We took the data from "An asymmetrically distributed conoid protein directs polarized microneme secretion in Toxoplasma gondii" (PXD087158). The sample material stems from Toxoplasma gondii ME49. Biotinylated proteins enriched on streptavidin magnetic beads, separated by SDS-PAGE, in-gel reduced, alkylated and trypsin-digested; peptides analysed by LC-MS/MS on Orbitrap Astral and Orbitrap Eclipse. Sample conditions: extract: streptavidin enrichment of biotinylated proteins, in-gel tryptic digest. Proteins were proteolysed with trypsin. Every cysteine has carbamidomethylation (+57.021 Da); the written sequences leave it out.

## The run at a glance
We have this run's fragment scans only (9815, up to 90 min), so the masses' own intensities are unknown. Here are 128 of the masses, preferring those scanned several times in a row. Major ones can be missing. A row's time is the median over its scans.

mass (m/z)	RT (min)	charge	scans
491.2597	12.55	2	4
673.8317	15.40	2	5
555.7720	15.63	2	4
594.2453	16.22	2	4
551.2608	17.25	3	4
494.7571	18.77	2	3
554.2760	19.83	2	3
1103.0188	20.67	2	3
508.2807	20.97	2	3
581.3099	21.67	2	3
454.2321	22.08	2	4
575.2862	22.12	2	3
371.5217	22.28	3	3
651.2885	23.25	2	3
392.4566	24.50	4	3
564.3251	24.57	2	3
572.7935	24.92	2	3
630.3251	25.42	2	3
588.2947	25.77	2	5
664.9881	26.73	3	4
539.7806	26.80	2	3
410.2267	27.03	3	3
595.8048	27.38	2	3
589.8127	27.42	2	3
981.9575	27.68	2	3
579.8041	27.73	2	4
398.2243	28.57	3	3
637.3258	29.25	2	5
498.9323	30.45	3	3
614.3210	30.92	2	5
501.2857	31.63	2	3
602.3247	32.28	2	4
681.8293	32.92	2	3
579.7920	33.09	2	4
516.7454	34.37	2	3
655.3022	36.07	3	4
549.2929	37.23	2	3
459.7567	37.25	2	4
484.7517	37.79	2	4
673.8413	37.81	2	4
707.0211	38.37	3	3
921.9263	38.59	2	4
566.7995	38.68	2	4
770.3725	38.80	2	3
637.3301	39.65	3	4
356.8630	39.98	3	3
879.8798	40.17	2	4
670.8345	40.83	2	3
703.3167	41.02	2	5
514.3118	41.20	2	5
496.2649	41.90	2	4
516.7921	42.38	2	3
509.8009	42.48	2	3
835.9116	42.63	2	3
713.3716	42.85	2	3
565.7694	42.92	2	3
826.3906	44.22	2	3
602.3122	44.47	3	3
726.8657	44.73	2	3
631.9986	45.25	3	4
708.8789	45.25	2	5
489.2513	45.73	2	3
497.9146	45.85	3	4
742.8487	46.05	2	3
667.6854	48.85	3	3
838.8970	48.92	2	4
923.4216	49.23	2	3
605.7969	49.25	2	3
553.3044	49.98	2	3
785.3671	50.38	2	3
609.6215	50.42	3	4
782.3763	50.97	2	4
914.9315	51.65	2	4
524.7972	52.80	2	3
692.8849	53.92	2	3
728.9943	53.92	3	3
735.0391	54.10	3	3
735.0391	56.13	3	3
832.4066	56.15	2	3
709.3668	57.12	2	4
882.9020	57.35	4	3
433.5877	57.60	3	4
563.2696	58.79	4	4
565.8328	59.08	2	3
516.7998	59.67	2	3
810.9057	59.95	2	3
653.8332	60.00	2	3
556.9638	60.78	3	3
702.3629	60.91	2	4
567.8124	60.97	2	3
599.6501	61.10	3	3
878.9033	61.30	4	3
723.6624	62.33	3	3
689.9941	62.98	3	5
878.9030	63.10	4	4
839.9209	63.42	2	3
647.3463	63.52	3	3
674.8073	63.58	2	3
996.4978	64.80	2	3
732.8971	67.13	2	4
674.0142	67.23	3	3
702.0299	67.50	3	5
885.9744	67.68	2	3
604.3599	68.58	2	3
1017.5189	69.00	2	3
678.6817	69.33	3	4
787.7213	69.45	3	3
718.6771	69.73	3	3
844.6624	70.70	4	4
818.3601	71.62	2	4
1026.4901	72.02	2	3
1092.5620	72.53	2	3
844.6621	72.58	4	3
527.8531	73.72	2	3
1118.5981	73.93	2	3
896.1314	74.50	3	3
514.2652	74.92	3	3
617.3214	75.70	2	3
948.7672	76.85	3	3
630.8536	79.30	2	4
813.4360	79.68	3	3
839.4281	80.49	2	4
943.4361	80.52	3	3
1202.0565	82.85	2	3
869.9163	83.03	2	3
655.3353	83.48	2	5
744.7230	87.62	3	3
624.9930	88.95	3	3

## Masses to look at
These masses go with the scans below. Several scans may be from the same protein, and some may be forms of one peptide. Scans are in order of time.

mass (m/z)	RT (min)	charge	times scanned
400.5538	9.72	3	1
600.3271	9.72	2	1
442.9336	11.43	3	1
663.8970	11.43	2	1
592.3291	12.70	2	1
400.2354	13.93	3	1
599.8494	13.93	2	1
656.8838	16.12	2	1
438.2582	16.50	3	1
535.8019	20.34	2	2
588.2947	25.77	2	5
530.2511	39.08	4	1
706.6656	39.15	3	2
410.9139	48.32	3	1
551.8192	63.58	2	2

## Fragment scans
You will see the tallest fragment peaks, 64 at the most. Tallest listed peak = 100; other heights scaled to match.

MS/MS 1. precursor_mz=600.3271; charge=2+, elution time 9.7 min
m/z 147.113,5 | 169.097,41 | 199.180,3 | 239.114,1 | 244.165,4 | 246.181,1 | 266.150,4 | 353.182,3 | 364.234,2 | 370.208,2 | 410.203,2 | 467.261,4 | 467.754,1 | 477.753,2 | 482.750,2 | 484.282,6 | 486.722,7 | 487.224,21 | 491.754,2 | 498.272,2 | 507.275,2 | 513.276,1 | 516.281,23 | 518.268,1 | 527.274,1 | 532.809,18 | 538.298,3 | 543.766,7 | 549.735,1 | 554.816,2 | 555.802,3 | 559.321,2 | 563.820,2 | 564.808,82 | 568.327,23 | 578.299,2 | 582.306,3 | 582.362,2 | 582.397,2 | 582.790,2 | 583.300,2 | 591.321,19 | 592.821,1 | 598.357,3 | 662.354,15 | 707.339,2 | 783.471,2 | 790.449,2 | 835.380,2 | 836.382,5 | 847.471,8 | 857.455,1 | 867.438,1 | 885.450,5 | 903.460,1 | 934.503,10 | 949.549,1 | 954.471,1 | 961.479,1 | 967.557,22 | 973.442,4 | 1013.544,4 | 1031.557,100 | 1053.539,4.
Potential peptides:
#1 APPSGKPAM(ox)TVK: secure, 99%
Protein: Splicing factor Cactin (TGME49_244380, S8GPP8)
Interpreted peaks: y1 (147.11) | y2 (246.18) | y6 (662.35) | y7 (790.45) | y8 (847.47) | y9 (934.50) | y9²⁺ (467.75) | y10 (1031.56) | y10²⁺ (516.28) | y11²⁺ (564.81) | b2 (169.10) | b3 (266.15) | b4 (353.18) | b5 (410.20) | b6 (538.30) | b10 (954.47) | b11 (1053.54) | b11²⁺ (527.27) | y6-CH4SO (598.36) | y8-CH4SO (783.47) | y10-CH4SO (967.56) | y10-H2O (1013.54) | y10-CH4SO²⁺ (484.28) | y10-H2O²⁺ (507.28) | y11-CH4SO²⁺ (532.81) | y11-H2O²⁺ (555.80) | b11-H2O²⁺ (518.27) | precursor-CH4SO²⁺ (568.33) | precursor-H2O²⁺ (591.32) | int PSGK (370.21) | int PPSGK (467.26)

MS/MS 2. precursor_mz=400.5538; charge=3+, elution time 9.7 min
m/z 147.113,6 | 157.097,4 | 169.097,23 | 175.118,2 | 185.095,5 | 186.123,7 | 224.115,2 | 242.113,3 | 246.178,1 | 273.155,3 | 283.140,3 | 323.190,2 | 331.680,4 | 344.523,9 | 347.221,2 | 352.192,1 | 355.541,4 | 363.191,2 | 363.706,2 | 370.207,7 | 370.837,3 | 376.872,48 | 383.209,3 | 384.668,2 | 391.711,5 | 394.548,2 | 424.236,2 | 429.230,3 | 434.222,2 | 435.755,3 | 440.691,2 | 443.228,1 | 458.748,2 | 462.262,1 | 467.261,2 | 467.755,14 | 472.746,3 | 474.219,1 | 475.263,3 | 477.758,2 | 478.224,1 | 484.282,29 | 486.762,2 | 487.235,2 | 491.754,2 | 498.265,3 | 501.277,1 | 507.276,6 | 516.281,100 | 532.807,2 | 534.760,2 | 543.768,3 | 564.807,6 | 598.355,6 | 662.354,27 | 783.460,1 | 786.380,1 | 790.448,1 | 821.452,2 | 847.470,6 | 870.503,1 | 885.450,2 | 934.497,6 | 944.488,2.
The same neutral mass as scan 1, at another charge and at about the same time. Shared peaks include scan 1's y2, y6, y7, y8, y9, y9²⁺, y10²⁺ and y11²⁺.
Potential peptides:
#1 APPSGKPAM(ox)TVK: secure, 99%
Protein: Splicing factor Cactin (TGME49_244380, S8GPP8)
Interpreted peaks: y1 (147.11) | y2 (246.18) | y6 (662.35) | y6²⁺ (331.68) | y7 (790.45) | y8 (847.47) | y8²⁺ (424.24) | y9 (934.50) | y9²⁺ (467.76) | y10²⁺ (516.28) | y10³⁺ (344.52) | y11²⁺ (564.81) | y11³⁺ (376.87) | b2 (169.10) | y6-CH4SO (598.36) | y9-CH4SO (870.50) | y9-CH4SO²⁺ (435.76) | y9-H2O²⁺ (458.75) | y10-CH4SO²⁺ (484.28) | y10-H2O²⁺ (507.28) | y11-CH4SO²⁺ (532.81) | precursor-H2O³⁺ (394.55) | int GK (186.12) | int PSG (242.11) | int SGK (273.16) | int PSGK (370.21) | int PPSGK (467.26)

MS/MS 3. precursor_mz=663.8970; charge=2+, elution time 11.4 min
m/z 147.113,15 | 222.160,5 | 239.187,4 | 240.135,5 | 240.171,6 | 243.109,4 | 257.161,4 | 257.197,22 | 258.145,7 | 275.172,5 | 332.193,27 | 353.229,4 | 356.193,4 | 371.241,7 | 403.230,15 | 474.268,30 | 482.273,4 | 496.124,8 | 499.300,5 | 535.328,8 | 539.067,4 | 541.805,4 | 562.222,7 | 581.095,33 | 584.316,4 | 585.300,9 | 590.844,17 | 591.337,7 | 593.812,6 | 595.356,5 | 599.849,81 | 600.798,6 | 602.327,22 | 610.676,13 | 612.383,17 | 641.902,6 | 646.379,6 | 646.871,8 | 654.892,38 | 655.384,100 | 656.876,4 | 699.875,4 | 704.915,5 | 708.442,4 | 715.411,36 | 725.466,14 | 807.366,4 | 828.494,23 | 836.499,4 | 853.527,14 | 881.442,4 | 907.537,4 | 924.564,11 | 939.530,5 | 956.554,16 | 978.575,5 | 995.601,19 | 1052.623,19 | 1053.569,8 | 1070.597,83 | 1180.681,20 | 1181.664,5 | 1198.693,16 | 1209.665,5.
Potential peptides:
#1 KKNQLLQAAGQK: secure, 99%
Protein: Splicing factor Cactin (TGME49_244380, S8GPP8)
Interpreted peaks: y1 (147.11) | y2 (275.17) | y3 (332.19) | y4 (403.23) | y5 (474.27) | y6 (602.33) | y7 (715.41) | y8 (828.49) | y9 (956.55) | y10 (1070.60) | y11 (1198.69) | y11²⁺ (599.85) | b2 (257.20) | b3 (371.24) | b4 (499.30) | b5 (612.38) | b6 (725.47) | b7 (853.53) | b8 (924.56) | b9 (995.60) | b10 (1052.62) | b11 (1180.68) | b11²⁺ (590.84) | y2-H2O (257.16) | y2-NH3 (258.15) | y6-NH3 (585.30) | y9-NH3 (939.53) | y10-NH3 (1053.57) | y11-NH3 (1181.66) | y11-NH3²⁺ (591.34) | b2-H2O (239.19) | b2-NH3 (240.17) | b3-H2O (353.23) | b4-NH3 (482.27) | b5-NH3 (595.36) | b6-NH3 (708.44) | b7-NH3 (836.50) | b8-NH3 (907.54) | b9-NH3 (978.58) | precursor-H2O²⁺ (654.89) | precursor-NH3²⁺ (655.38) | int NQ (243.11) | int NQL (356.19)

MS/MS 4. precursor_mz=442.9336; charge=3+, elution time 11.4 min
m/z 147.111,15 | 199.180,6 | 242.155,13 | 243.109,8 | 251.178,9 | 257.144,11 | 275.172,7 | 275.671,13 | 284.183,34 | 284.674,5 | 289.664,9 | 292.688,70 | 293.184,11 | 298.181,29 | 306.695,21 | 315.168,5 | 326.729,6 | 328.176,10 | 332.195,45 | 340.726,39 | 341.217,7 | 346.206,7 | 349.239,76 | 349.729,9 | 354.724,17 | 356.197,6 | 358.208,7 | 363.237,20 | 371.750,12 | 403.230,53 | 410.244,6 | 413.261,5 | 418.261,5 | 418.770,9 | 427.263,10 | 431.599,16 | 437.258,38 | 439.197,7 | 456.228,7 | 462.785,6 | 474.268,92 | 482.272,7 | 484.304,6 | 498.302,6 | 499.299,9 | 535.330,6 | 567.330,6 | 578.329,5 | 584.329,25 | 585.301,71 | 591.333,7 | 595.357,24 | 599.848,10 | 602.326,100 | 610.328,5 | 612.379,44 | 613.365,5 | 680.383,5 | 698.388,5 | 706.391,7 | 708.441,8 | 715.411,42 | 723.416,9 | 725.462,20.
The same neutral mass as scan 3, in a different charge state and at about the same time. Shared peaks include that scan's y1, y2, y3, y4, y5, y6, y7 and y11²⁺.
Potential peptides:
#1 KKNQLLQAAGQK: secure, 99%
Protein: Splicing factor Cactin (TGME49_244380, S8GPP8)
Interpreted peaks: y1 (147.11) | y2 (275.17) | y3 (332.20) | y4 (403.23) | y5 (474.27) | y6 (602.33) | y7 (715.41) | y7²⁺ (358.21) | y11²⁺ (599.85) | b4 (499.30) | b5 (612.38) | b5²⁺ (306.70) | b6 (725.46) | b6²⁺ (363.24) | b7²⁺ (427.26) | b8²⁺ (462.79) | b9²⁺ (498.30) | y3-NH3 (315.17) | y6-NH3 (585.30) | y7-NH3 (698.39) | y11-NH3²⁺ (591.33) | b4-NH3 (482.27) | b5-NH3 (595.36) | b5-NH3²⁺ (298.18) | b6-NH3 (708.44) | b6-NH3²⁺ (354.72) | b7-H2O²⁺ (418.26) | precursor-NH3³⁺ (437.26) | int NQ (243.11)

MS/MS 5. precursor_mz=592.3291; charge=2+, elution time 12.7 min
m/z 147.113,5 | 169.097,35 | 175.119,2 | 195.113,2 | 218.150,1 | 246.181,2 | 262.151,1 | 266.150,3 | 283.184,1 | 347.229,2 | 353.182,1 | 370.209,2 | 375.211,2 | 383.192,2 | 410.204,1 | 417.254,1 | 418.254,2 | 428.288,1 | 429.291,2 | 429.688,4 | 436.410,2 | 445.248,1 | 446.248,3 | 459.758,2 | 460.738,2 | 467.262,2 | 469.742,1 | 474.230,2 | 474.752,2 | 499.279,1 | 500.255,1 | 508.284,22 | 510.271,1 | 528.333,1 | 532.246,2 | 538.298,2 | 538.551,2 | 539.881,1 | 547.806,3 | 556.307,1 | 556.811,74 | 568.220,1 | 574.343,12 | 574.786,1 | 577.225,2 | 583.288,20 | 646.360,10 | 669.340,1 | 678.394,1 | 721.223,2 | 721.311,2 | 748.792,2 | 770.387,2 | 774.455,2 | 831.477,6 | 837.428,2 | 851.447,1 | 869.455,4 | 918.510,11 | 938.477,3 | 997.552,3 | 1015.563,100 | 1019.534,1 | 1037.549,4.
Relative to scan 2, this peptide measures about 16.00 Da lighter. Shared peaks include that scan's b2, y1 and y2. Moved by the same mass, divided by the ion's charge: scan 2's y6 to 646.36, y7 to 774.46, y8 to 831.48, y9 to 918.51, y9²⁺ to 459.76.
Potential peptides:
#1 APPSGKPAMTVK: secure, 99%
Protein: Splicing factor Cactin (TGME49_244380, S8GPP8)
Interpreted peaks: y1 (147.11) | y2 (246.18) | y3 (347.23) | y6 (646.36) | y7 (774.46) | y8 (831.48) | y9 (918.51) | y9²⁺ (459.76) | y10 (1015.56) | y10²⁺ (508.28) | y11²⁺ (556.81) | b2 (169.10) | b3 (266.15) | b4 (353.18) | b5 (410.20) | b6 (538.30) | b9 (837.43) | b10 (938.48) | b10²⁺ (469.74) | b11 (1037.55) | y10-H2O (997.55) | y10-H2O²⁺ (499.28) | y11-H2O²⁺ (547.81) | b10-H2O²⁺ (460.74) | b11-H2O (1019.53) | b11-H2O²⁺ (510.27) | int PP (195.11) | int PSGK (370.21) | int PPSGK (467.26) | int PAMTV (500.26)

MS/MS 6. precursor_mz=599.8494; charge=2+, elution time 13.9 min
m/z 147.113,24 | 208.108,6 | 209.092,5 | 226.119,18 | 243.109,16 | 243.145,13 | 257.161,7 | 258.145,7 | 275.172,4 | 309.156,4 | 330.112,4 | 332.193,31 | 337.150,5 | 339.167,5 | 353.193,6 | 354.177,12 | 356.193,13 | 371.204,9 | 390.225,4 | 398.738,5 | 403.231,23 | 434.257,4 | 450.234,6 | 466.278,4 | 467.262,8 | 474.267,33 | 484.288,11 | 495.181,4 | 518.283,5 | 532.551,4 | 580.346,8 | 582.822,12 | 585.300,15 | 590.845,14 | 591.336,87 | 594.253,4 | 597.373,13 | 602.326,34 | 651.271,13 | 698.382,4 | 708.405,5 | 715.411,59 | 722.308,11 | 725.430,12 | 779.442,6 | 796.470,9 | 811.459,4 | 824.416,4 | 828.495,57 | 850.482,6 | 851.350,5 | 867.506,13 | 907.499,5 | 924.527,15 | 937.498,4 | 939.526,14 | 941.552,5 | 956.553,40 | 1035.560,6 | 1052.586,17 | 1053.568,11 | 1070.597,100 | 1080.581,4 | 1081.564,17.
Against scan 4, this peptide measures about 128.09 Da lighter. Shared peaks include that scan's y1, y2, y3, y4, y5, y6 and y7. Shifted by that mass, divided by the ion's charge: that scan's b4 to 371.20 (b3 here), b5 to 484.29 (b4 here), b6 to 597.37 (b5 here), b8²⁺ to 398.74 (b7²⁺ here), b9²⁺ to 434.26 (b8²⁺ here).
Potential peptides:
#1 KNQLLQAAGQK: secure, 99%
Protein: Splicing factor Cactin (TGME49_244380, S8GPP8)
Interpreted peaks: y1 (147.11) | y2 (275.17) | y3 (332.19) | y4 (403.23) | y5 (474.27) | y6 (602.33) | y7 (715.41) | y8 (828.50) | y9 (956.55) | y10 (1070.60) | b2 (243.15) | b3 (371.20) | b4 (484.29) | b5 (597.37) | b6 (725.43) | b7 (796.47) | b7²⁺ (398.74) | b8 (867.51) | b8²⁺ (434.26) | b9 (924.53) | b10 (1052.59) | y2-H2O (257.16) | y2-NH3 (258.15) | y6-NH3 (585.30) | y7-NH3 (698.38) | y9-NH3 (939.53) | y10-NH3 (1053.57) | b2-NH3 (226.12) | b3-H2O (353.19) | b3-NH3 (354.18) | b4-H2O (466.28) | b4-NH3 (467.26) | b5-NH3 (580.35) | b6-NH3 (708.41) | b7-NH3 (779.44) | b7-NH3²⁺ (390.23) | b8-NH3 (850.48) | b9-NH3 (907.50) | b10-NH3 (1035.56) | b10-NH3²⁺ (518.28) | precursor-H2O²⁺ (590.85) | precursor-NH3²⁺ (591.34) | int NQ (243.11) | int NQL (356.19)

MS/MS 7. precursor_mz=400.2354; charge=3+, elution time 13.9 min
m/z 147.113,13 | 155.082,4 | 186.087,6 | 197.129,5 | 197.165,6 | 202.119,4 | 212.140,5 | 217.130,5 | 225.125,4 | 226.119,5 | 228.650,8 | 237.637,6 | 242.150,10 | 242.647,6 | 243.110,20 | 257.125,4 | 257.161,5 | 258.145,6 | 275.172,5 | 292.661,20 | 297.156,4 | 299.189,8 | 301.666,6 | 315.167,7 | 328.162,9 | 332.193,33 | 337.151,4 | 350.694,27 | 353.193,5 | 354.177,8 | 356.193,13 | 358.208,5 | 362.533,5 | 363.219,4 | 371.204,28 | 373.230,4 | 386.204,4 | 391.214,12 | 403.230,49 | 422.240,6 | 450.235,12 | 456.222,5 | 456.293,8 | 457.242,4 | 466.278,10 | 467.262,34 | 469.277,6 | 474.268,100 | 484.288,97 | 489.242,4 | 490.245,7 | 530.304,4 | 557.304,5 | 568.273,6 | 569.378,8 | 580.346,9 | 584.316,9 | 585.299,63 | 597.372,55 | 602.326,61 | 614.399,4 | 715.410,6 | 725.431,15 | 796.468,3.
The same neutral mass as scan 6, in a different charge state and at about the same time. Shared peaks include that scan's b7, y1, y2, y3, y4, y5, y6 and y7.
Potential peptides:
#1 KNQLLQAAGQK: secure, 99%
Protein: Splicing factor Cactin (TGME49_244380, S8GPP8)
Interpreted peaks: y1 (147.11) | y2 (275.17) | y3 (332.19) | y4 (403.23) | y4²⁺ (202.12) | y5 (474.27) | y5²⁺ (237.64) | y6 (602.33) | y6²⁺ (301.67) | y7 (715.41) | y7²⁺ (358.21) | b3 (371.20) | b4 (484.29) | b4²⁺ (242.65) | b5 (597.37) | b5²⁺ (299.19) | b6 (725.43) | b6²⁺ (363.22) | b7 (796.47) | y2-H2O (257.16) | y2-NH3 (258.15) | y3-NH3 (315.17) | y4-NH3 (386.20) | y5-NH3 (457.24) | y6-NH3 (585.30) | b2-NH3 (226.12) | b3-H2O (353.19) | b3-NH3 (354.18) | b4-H2O (466.28) | b4-NH3 (467.26) | b5-NH3 (580.35) | a4 (456.29) | a5 (569.38) | int GQ (186.09) | int QL (242.15) | int NQ (243.11) | int AGQ (257.13) | int QAAG (328.16) | int NQL (356.19) | int NQLL (469.28)

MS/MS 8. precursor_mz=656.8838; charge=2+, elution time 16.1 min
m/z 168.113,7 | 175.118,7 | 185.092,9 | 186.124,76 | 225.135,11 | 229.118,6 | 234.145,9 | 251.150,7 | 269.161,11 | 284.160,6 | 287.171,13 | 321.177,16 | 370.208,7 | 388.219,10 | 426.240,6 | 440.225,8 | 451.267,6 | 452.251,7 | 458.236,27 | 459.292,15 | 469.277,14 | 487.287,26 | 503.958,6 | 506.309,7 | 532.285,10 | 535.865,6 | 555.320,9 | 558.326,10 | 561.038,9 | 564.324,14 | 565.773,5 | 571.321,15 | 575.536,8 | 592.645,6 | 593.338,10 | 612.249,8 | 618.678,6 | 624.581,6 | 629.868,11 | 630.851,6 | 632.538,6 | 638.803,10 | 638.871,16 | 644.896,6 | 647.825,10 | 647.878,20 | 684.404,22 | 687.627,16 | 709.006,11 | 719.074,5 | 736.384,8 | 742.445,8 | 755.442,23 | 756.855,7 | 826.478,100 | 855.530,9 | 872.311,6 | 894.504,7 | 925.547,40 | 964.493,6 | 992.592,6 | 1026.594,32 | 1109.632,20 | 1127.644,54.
Potential peptides:
#1 GKTTVAALIHSSK: secure, 99%
Protein: Splicing factor Cactin (TGME49_244380, S8GPP8)
Interpreted peaks: y2 (234.15) | y3 (321.18) | y4 (458.24) | y5 (571.32) | y6 (684.40) | y7 (755.44) | y8 (826.48) | y9 (925.55) | y10 (1026.59) | y11 (1127.64) | y11²⁺ (564.32) | b2 (186.12) | b3 (287.17) | b4 (388.22) | b5 (487.29) | b6 (558.33) | b8 (742.45) | b9 (855.53) | b10 (992.59) | y4-H2O (440.23) | y11-H2O (1109.63) | y11-H2O²⁺ (555.32) | b2-H2O (168.11) | b3-H2O (269.16) | b4-H2O (370.21) | b5-H2O (469.28) | a5 (459.29) | precursor-H2O²⁺ (647.88) | int IH (251.15) | int LIHS (451.27)

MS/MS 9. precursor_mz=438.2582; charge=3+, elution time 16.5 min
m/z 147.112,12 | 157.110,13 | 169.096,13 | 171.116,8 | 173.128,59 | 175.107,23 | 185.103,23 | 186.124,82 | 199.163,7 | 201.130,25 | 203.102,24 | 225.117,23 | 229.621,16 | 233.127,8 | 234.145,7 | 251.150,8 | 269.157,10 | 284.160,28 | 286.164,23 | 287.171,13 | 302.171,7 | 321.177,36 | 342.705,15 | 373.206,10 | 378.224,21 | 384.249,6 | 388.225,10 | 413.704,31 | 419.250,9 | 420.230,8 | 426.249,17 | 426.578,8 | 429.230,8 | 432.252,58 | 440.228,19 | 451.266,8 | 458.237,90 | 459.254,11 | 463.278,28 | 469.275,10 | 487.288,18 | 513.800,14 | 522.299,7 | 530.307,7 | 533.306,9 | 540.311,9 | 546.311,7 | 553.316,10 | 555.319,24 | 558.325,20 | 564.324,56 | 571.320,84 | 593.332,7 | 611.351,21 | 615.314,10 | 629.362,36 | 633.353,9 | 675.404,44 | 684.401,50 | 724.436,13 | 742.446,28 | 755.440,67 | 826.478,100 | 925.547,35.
The same neutral mass as scan 8, at another charge and at about the same time. The peaks in common include that scan's y3, y4, y5, y6, y7, y8, y9 and y11²⁺.
Potential peptides:
#1 GKTTVAALIHSSK: secure, 99%
Protein: Splicing factor Cactin (TGME49_244380, S8GPP8)
Interpreted peaks: y1 (147.11) | y2 (234.15) | y3 (321.18) | y4 (458.24) | y4²⁺ (229.62) | y5 (571.32) | y5²⁺ (286.16) | y6 (684.40) | y6²⁺ (342.71) | y7 (755.44) | y7²⁺ (378.22) | y8 (826.48) | y9 (925.55) | y9²⁺ (463.28) | y10²⁺ (513.80) | y11²⁺ (564.32) | y12³⁺ (419.25) | b2 (186.12) | b3 (287.17) | b5 (487.29) | b6 (558.33) | b7 (629.36) | b8 (742.45) | b11²⁺ (540.31) | y4-H2O (440.23) | y11-H2O²⁺ (555.32) | b2-NH3 (169.10) | b3-H2O (269.16) | b5-H2O (469.28) | b7-H2O (611.35) | b8-H2O (724.44) | precursor-H2O³⁺ (432.25) | int TT-CO (175.11) | int TT (203.10) | int IH (251.15) | int TTV-H2O (284.16) | int TTV (302.17) | int TTVA (373.21) | int LIHS (451.27)

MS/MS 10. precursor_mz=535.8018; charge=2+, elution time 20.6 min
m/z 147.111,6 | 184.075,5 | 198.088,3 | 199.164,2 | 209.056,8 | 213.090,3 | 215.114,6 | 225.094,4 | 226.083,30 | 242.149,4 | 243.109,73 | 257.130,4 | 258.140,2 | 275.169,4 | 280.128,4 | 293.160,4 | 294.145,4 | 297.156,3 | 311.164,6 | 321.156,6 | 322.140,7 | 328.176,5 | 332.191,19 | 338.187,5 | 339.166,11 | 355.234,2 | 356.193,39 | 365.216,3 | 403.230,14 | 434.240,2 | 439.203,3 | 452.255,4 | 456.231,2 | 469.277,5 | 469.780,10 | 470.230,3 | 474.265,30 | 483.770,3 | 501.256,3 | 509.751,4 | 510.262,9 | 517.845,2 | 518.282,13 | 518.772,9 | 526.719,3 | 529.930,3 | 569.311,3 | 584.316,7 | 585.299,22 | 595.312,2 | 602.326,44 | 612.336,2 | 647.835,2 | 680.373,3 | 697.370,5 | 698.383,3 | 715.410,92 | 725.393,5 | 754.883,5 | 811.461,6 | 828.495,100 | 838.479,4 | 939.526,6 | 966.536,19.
Relative to scan 6, the neutral mass is about 128.10 Da lighter. Recurring here: scan 6's y1, y2, y3, y4, y5, y6, y7 and y8. Moved by the same mass: scan 6's b3 to 243.11 (b2 here), b4 to 356.19 (b3 here), b5 to 469.28 (b4 here).
Potential peptides:
#1 NQLLQAAGQK: secure, 99%
Protein: Splicing factor Cactin (TGME49_244380, S8GPP8)
Interpreted peaks: y1 (147.11) | y2 (275.17) | y3 (332.19) | y4 (403.23) | y5 (474.27) | y6 (602.33) | y7 (715.41) | y8 (828.50) | b2 (243.11) | b3 (356.19) | b4 (469.28) | y6-NH3 (585.30) | y7-NH3 (698.38) | y8-NH3 (811.46) | y9-NH3 (939.53) | b2-NH3 (226.08) | b3-NH3 (339.17) | b4-NH3 (452.26) | a2 (215.11) | int QL (242.15) | int QLL (355.23)

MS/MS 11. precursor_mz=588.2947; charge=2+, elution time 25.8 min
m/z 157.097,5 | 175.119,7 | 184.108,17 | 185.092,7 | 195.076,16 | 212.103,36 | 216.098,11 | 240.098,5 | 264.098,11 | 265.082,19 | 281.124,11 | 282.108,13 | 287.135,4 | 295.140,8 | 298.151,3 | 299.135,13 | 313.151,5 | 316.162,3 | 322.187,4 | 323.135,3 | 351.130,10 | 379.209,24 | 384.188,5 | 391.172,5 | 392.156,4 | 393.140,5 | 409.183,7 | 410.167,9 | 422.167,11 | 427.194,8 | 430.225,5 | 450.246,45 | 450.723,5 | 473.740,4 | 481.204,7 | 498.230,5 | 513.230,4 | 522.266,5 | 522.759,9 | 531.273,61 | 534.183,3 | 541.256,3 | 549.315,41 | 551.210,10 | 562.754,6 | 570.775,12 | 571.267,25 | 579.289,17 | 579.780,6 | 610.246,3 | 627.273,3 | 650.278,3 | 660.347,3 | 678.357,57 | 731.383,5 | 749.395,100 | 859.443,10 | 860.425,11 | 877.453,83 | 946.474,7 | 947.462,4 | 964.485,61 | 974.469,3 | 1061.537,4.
Potential peptides:
#1 NPSQAEVAGFR: secure, 99%
Protein: Splicing factor Cactin (TGME49_244380, S8GPP8)
Interpreted peaks: y1 (175.12) | y2 (322.19) | y3 (379.21) | y4 (450.25) | y5 (549.32) | y6 (678.36) | y7 (749.40) | y8 (877.45) | y9 (964.49) | y10 (1061.54) | y10²⁺ (531.27) | b2 (212.10) | b3 (299.14) | b4 (427.19) | b5 (498.23) | b6 (627.27) | y6-H2O (660.35) | y7-H2O (731.38) | y8-H2O (859.44) | y8-NH3 (860.43) | y8-H2O²⁺ (430.23) | y9-H2O (946.47) | y9-NH3 (947.46) | y9-H2O²⁺ (473.74) | y10-H2O²⁺ (522.27) | y10-NH3²⁺ (522.76) | b2-NH3 (195.08) | b3-H2O (281.12) | b3-NH3 (282.11) | b4-H2O (409.18) | b4-NH3 (410.17) | b5-NH3 (481.20) | b6-NH3 (610.25) | a2 (184.11) | precursor-H2O²⁺ (579.29) | precursor-NH3²⁺ (579.78) | int PS-CO (157.10) | int PS (185.09) | int SQ (216.10) | int SQA (287.14) | int PSQ-H2O (295.14) | int PSQ (313.15) | int PSQA (384.19) | int PSQAE (513.23)

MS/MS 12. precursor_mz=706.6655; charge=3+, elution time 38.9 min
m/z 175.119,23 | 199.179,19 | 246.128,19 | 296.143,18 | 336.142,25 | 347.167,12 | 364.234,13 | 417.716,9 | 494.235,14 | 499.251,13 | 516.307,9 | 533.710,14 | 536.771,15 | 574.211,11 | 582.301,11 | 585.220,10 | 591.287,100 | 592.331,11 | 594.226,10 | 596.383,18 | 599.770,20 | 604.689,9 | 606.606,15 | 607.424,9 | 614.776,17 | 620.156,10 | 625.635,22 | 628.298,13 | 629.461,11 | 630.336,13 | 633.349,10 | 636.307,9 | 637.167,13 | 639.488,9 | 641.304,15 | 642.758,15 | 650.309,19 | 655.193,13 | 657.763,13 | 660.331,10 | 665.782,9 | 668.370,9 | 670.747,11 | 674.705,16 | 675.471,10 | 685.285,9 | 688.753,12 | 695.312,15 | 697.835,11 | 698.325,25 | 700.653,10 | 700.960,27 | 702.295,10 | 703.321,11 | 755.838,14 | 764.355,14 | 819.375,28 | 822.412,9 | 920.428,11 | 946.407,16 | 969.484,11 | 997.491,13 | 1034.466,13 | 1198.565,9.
Potential peptides:
#1 LLHEHFGYSNTNNPFGDR: secure, 99%
Protein: Splicing factor Cactin (TGME49_244380, S8GPP8)
Interpreted peaks: y1 (175.12) | y3 (347.17) | y4 (494.24) | y5 (591.29) | y7 (819.38) | y8 (920.43) | y9 (1034.47) | y16²⁺ (946.41) | b3 (364.23) | b5 (630.34) | b7²⁺ (417.72) | b8 (997.49) | b8²⁺ (499.25) | b10 (1198.57) | b11²⁺ (650.31) | b13²⁺ (764.36) | b11-H2O²⁺ (641.30) | b12-H2O²⁺ (698.33) | b13-NH3²⁺ (755.84) | a2 (199.18)

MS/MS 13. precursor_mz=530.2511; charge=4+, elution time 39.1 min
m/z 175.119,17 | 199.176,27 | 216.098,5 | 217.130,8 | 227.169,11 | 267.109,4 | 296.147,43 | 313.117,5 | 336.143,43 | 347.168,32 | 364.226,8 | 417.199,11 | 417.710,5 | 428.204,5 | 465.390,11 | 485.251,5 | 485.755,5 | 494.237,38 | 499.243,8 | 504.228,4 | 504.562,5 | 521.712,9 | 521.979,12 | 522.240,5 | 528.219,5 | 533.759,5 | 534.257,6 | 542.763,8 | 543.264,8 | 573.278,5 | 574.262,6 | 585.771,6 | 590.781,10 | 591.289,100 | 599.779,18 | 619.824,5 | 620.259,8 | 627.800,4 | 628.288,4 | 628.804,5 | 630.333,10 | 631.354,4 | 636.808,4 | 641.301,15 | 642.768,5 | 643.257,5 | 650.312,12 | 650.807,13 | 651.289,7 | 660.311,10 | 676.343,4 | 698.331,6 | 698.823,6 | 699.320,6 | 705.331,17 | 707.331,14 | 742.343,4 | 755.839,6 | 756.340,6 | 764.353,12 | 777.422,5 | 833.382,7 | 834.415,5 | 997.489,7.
Same neutral mass as scan 12, in a different charge state and at about the same time. Recurring here: that scan's b8, b8²⁺, b11²⁺, b13²⁺, y1, y3, y4 and y5.
Potential peptides:
#1 LLHEHFGYSNTNNPFGDR: secure, 99%
Protein: Splicing factor Cactin (TGME49_244380, S8GPP8)
Interpreted peaks: y1 (175.12) | y3 (347.17) | y4 (494.24) | y5 (591.29) | y5²⁺ (296.15) | y6 (705.33) | b5 (630.33) | b7 (834.42) | b8 (997.49) | b8²⁺ (499.24) | b9²⁺ (542.76) | b10²⁺ (599.78) | b11²⁺ (650.31) | b12²⁺ (707.33) | b13²⁺ (764.35) | y5-H2O (573.28) | y5-NH3 (574.26) | b9-H2O²⁺ (533.76) | b10-H2O²⁺ (590.78) | b11-H2O²⁺ (641.30) | b12-H2O²⁺ (698.33) | b12-NH3²⁺ (698.82) | b13-NH3²⁺ (755.84) | int NT (216.10) | int HE (267.11) | b9-H2O²⁺ iso1 (534.26) | b9²⁺ iso1 (543.26) | b12-NH3²⁺ iso1 (699.32) | b13-NH3²⁺ iso1 (756.34)

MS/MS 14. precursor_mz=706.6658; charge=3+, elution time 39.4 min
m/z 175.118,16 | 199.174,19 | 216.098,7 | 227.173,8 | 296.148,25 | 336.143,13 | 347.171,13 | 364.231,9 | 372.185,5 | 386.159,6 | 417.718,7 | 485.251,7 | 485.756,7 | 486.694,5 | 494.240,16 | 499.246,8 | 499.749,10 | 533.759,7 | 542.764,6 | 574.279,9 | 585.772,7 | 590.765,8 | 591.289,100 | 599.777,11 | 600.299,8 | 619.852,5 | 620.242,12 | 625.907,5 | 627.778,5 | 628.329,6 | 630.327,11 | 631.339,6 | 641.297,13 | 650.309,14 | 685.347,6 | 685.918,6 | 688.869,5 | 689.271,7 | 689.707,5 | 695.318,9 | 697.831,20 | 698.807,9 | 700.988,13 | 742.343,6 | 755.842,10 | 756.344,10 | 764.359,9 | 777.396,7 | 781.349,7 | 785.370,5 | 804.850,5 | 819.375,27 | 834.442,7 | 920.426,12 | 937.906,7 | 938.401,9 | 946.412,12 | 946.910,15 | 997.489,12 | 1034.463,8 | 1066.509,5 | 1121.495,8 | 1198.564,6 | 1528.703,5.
The same neutral mass as scan 13, at another charge and at about the same time. Recurring here: that scan's b10²⁺, b11²⁺, b13²⁺, y1, y3, y4, y5 and y5²⁺.
Potential peptides:
#1 LLHEHFGYSNTNNPFGDR: secure, 99%
Protein: Splicing factor Cactin (TGME49_244380, S8GPP8)
Interpreted peaks: y1 (175.12) | y3 (347.17) | y4 (494.24) | y5 (591.29) | y5²⁺ (296.15) | y7 (819.38) | y8 (920.43) | y9 (1034.46) | y10 (1121.50) | y16²⁺ (946.41) | b2 (227.17) | b3 (364.23) | b5 (630.33) | b6 (777.40) | b7 (834.44) | b7²⁺ (417.72) | b8 (997.49) | b8²⁺ (499.25) | b9²⁺ (542.76) | b10 (1198.56) | b10²⁺ (599.78) | b11²⁺ (650.31) | b13²⁺ (764.36) | y14-NH3²⁺ (804.85) | y16-NH3²⁺ (937.91) | b9-H2O (1066.51) | b9-H2O²⁺ (533.76) | b11-H2O²⁺ (641.30) | b12-NH3²⁺ (698.81) | b13-NH3²⁺ (755.84) | precursor-NH3³⁺ (700.99) | int NT (216.10) | b8²⁺ iso1 (499.75) | b13-NH3²⁺ iso1 (756.34) | y16-NH3²⁺ iso1 (938.40) | y16²⁺ iso1 (946.91)

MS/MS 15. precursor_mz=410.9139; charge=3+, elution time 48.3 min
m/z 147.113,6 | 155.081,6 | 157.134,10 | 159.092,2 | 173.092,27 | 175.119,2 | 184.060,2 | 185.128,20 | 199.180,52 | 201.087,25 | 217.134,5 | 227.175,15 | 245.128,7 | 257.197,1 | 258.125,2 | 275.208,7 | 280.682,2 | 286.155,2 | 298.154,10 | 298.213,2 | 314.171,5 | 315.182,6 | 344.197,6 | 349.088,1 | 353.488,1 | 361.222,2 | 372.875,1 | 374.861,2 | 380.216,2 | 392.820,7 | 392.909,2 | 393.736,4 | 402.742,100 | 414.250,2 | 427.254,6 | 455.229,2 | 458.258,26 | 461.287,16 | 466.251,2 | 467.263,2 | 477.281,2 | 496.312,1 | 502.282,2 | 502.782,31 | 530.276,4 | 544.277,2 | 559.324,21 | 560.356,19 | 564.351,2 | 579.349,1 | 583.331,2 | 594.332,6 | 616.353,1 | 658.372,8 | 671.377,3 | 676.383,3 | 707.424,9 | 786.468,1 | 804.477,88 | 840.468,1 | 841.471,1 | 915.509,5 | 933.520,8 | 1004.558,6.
Potential peptides:
#1 LLAEPFVWKK: secure, 99%
Protein: Splicing factor Cactin (TGME49_244380, S8GPP8)
Interpreted peaks: y1 (147.11) | y2 (275.21) | y3 (461.29) | y4 (560.36) | y4²⁺ (280.68) | y5 (707.42) | y6 (804.48) | y6²⁺ (402.74) | y7 (933.52) | y7²⁺ (467.26) | y8 (1004.56) | y8²⁺ (502.78) | y9²⁺ (559.32) | b2 (227.18) | b3 (298.21) | b4 (427.25) | b6 (671.38) | y2-H2O (257.20) | y7-H2O (915.51) | y7-H2O²⁺ (458.26) | a2 (199.18) | int LA-CO (157.13) | int AE-CO (173.09) | int LA (185.13) | int AE (201.09) | int PF-CO (217.13) | int PF (245.13) | int VW (286.16) | int LAE (314.17) | int WK (315.18) | int PFV (344.20) | int VWK (414.25) | int PFVW (530.28) | int PFVWK (658.37) | W immonium (159.09)

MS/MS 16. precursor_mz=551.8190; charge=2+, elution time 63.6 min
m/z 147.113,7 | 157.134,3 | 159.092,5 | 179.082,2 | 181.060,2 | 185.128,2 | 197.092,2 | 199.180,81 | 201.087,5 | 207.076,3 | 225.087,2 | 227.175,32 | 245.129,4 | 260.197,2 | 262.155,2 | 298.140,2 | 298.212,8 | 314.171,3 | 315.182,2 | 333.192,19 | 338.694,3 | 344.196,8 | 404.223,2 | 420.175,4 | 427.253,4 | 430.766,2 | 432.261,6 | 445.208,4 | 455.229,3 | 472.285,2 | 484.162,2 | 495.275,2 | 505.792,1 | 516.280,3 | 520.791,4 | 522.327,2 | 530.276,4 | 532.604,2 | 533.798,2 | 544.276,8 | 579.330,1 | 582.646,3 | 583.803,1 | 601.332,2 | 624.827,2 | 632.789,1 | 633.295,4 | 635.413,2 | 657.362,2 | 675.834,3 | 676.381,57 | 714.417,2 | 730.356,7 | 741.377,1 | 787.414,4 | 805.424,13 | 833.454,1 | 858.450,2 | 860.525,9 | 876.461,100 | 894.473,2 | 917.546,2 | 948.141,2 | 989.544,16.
Against scan 15, the neutral mass is about 128.10 Da lighter. Shared peaks include that scan's b2, b3, b4 and y1. Moved by the same mass, divided by the ion's charge: that scan's y3 to 333.19 (y2 here), y4 to 432.26 (y3 here), y5 to 579.33 (y4 here), y6 to 676.38 (y5 here), y6²⁺ to 338.69 (y5²⁺ here).
Potential peptides:
#1 LLAEPFVWK: secure, 99%
Protein: Splicing factor Cactin (TGME49_244380, S8GPP8)
Interpreted peaks: y1 (147.11) | y2 (333.19) | y3 (432.26) | y4 (579.33) | y5 (676.38) | y5²⁺ (338.69) | y6 (805.42) | y7 (876.46) | y8 (989.54) | y8²⁺ (495.28) | b2 (227.18) | b3 (298.21) | b4 (427.25) | y2-H2O (315.18) | y6-H2O (787.41) | y7-H2O (858.45) | a2 (199.18) | int LA-CO (157.13) | int LA (185.13) | int AE (201.09) | int PF (245.13) | int AEP (298.14) | int LAE (314.17) | int PFV (344.20) | int AEPF (445.21) | int PFVW (530.28) | W immonium (159.09)

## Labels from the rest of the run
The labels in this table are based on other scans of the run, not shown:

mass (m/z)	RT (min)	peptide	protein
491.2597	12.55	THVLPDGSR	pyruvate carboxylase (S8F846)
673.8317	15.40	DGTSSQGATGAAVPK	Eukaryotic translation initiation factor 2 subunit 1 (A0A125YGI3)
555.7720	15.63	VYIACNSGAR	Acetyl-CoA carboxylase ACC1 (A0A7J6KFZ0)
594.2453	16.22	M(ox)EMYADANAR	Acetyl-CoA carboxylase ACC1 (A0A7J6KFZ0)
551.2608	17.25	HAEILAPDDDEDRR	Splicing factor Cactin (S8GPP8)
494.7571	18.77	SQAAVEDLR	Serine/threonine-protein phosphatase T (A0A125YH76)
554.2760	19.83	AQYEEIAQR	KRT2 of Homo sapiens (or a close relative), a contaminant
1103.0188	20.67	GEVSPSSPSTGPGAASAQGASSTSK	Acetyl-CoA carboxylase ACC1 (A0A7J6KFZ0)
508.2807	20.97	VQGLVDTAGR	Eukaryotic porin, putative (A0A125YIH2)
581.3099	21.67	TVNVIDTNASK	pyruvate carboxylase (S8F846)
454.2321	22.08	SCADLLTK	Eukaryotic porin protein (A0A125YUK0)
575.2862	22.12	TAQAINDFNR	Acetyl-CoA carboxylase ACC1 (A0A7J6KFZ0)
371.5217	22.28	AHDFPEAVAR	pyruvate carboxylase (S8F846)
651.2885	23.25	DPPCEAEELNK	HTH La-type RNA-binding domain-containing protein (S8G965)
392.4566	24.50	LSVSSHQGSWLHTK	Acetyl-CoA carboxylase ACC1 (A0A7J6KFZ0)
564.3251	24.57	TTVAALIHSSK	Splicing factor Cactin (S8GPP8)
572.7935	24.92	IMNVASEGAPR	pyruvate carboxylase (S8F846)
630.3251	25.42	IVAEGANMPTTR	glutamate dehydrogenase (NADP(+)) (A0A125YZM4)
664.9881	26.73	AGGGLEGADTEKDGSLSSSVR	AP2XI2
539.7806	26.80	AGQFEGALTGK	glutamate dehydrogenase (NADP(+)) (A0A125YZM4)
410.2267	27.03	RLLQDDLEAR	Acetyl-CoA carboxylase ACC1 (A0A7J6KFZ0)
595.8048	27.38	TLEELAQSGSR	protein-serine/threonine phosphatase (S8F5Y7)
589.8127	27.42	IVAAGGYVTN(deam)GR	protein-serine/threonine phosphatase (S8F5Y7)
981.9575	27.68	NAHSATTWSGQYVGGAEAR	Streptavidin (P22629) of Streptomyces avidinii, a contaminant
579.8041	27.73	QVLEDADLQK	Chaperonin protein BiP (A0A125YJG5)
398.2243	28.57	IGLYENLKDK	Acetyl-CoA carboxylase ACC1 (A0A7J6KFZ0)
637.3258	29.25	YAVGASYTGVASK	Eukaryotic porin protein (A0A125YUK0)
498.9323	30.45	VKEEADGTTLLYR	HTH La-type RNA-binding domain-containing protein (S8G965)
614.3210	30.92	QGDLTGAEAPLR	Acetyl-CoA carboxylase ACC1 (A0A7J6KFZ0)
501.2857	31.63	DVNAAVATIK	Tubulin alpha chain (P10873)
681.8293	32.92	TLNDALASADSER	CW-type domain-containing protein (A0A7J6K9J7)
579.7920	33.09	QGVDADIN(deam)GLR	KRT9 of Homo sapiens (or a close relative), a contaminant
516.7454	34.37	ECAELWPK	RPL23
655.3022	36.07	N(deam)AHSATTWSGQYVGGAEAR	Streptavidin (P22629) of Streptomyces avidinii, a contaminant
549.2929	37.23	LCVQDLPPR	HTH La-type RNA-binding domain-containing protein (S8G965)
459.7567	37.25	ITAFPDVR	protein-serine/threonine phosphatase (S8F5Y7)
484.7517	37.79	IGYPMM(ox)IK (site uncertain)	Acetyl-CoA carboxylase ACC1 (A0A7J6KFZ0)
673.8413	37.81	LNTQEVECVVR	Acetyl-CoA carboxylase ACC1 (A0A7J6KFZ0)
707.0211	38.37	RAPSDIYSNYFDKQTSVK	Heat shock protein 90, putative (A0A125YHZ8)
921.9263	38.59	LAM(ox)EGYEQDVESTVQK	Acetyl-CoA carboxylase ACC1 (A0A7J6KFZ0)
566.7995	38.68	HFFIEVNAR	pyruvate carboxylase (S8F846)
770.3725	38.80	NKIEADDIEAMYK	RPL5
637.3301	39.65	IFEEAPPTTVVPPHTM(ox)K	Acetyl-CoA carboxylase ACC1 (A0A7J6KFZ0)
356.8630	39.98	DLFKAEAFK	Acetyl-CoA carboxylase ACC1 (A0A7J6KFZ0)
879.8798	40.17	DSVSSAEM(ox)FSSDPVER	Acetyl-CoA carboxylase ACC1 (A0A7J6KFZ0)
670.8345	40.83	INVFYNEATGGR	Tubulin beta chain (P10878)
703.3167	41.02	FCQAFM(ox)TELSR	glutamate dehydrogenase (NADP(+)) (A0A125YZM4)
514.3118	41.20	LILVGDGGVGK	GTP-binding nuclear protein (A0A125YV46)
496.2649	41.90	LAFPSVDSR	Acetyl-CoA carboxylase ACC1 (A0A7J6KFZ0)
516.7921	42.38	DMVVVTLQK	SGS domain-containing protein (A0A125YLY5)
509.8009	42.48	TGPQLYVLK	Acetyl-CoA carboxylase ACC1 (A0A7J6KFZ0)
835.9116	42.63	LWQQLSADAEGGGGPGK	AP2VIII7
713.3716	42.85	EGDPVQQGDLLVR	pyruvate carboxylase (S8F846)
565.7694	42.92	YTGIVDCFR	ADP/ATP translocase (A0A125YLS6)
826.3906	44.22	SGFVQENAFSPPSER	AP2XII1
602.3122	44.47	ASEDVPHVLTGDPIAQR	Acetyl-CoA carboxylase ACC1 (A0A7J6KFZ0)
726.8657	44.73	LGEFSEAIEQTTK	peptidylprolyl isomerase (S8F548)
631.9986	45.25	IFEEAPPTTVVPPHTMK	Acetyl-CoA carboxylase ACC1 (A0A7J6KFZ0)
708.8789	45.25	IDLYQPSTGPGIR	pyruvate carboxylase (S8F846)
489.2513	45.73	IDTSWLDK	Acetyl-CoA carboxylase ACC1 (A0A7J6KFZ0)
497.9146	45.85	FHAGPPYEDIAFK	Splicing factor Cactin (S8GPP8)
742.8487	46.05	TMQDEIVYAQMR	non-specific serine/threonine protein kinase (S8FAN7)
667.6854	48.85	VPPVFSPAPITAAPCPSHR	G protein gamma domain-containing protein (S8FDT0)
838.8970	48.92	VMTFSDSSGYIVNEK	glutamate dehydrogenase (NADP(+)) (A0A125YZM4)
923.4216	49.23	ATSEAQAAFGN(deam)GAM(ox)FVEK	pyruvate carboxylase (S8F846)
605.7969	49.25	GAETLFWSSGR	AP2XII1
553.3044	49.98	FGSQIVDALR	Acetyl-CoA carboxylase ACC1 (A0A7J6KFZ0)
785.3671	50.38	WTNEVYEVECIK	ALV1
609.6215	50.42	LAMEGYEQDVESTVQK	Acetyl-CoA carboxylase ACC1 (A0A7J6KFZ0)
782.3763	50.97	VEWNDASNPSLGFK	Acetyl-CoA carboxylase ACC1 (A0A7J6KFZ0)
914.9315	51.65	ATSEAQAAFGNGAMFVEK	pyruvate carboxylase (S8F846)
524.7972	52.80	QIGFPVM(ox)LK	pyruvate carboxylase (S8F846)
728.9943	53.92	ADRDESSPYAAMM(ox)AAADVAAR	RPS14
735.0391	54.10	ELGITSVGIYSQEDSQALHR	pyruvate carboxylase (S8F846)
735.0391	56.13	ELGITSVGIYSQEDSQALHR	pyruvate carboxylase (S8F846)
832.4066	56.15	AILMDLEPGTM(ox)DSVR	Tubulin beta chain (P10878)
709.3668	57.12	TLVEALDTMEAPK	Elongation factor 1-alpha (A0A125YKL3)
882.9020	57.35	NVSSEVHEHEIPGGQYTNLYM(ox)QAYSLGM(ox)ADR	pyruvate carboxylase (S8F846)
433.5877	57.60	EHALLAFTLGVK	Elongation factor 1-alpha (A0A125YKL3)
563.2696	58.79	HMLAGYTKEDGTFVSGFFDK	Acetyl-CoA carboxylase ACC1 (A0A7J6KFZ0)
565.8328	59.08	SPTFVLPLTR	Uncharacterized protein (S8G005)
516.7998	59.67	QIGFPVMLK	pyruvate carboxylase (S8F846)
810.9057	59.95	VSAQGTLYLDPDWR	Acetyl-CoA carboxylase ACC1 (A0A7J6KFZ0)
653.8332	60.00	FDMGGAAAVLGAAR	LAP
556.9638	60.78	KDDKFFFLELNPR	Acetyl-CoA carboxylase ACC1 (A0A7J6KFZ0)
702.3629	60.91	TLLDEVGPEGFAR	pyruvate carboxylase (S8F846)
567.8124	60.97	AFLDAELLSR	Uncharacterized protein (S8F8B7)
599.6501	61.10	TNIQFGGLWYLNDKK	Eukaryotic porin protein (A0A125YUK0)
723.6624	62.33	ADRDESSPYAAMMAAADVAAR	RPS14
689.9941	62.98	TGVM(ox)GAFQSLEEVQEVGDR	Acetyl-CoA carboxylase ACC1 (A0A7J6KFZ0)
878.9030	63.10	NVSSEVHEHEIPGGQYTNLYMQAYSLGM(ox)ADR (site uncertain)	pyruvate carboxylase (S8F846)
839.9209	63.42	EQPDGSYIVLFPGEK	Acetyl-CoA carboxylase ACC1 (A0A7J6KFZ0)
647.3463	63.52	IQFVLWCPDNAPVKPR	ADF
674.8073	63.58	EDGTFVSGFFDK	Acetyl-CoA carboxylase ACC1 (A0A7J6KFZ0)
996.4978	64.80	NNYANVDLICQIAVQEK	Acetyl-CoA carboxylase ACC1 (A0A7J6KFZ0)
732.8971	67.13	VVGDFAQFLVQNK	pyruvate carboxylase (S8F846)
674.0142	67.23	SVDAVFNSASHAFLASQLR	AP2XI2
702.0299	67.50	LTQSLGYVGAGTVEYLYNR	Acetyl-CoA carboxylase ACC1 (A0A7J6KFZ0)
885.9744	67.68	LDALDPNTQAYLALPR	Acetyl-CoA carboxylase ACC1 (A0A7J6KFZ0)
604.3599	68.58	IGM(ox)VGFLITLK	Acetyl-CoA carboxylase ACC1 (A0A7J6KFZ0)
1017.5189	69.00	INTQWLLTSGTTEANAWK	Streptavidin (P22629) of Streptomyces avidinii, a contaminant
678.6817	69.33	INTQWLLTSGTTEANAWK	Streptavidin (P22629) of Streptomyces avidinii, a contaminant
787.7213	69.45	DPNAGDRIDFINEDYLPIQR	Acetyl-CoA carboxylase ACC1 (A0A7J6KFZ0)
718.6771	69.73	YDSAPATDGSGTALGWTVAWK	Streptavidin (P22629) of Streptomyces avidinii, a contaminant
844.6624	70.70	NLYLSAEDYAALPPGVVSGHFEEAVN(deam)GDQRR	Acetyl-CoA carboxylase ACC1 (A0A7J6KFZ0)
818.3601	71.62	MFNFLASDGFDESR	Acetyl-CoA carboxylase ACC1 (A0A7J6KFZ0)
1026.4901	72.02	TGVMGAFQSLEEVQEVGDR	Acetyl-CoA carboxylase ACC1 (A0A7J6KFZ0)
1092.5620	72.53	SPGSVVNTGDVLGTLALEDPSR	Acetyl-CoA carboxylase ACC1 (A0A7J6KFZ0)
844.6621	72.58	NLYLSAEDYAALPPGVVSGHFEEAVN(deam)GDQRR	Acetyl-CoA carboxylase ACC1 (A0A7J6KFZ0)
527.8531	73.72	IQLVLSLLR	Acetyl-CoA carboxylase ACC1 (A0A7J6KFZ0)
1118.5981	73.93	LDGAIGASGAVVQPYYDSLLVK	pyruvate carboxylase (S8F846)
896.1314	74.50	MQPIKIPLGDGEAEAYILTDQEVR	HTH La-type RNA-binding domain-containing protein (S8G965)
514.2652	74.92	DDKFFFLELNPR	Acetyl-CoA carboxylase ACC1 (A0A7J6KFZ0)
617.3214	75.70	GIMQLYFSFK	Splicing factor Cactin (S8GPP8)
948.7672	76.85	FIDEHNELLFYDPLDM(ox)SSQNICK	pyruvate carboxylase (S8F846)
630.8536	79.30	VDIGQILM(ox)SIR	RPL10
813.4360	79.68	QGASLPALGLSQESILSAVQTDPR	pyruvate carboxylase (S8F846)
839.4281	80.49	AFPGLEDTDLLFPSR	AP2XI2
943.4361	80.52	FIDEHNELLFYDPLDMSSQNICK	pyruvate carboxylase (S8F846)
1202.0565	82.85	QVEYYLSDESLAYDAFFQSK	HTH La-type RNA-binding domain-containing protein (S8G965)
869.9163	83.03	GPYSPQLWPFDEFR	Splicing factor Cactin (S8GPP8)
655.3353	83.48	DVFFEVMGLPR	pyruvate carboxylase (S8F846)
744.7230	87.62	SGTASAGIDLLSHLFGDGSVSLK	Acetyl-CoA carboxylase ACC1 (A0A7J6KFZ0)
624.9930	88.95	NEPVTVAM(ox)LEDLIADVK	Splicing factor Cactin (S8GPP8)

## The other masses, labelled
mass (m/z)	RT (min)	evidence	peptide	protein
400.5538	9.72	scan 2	APPSGKPAM(ox)TVK	Splicing factor Cactin (S8GPP8)
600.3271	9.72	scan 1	APPSGKPAM(ox)TVK	Splicing factor Cactin (S8GPP8)
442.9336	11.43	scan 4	KKNQLLQAAGQK	Splicing factor Cactin (S8GPP8)
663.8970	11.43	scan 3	KKNQLLQAAGQK	Splicing factor Cactin (S8GPP8)
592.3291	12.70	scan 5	APPSGKPAMTVK	Splicing factor Cactin (S8GPP8)
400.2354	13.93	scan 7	KNQLLQAAGQK	Splicing factor Cactin (S8GPP8)
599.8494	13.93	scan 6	KNQLLQAAGQK	Splicing factor Cactin (S8GPP8)
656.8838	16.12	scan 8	GKTTVAALIHSSK	Splicing factor Cactin (S8GPP8)
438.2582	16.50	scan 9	GKTTVAALIHSSK	Splicing factor Cactin (S8GPP8)
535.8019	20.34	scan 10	NQLLQAAGQK	Splicing factor Cactin (S8GPP8)
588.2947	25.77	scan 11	NPSQAEVAGFR	Splicing factor Cactin (S8GPP8)
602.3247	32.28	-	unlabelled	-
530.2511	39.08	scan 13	LLHEHFGYSNTNNPFGDR	Splicing factor Cactin (S8GPP8)
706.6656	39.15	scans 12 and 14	LLHEHFGYSNTNNPFGDR	Splicing factor Cactin (S8GPP8)
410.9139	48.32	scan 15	LLAEPFVWKK	Splicing factor Cactin (S8GPP8)
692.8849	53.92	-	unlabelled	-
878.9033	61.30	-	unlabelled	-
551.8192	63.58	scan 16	LLAEPFVWK	Splicing factor Cactin (S8GPP8)

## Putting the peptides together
- Scans 1, 2, 3, 4, 5, 6, 7, 8, 9, 10, 11, 12, 13, 14, 15 and 16: 9 peptides of Splicing factor Cactin (TGME49_244380, S8GPP8). These scans cover residues 27-49 and 58-109 of its 688 residues.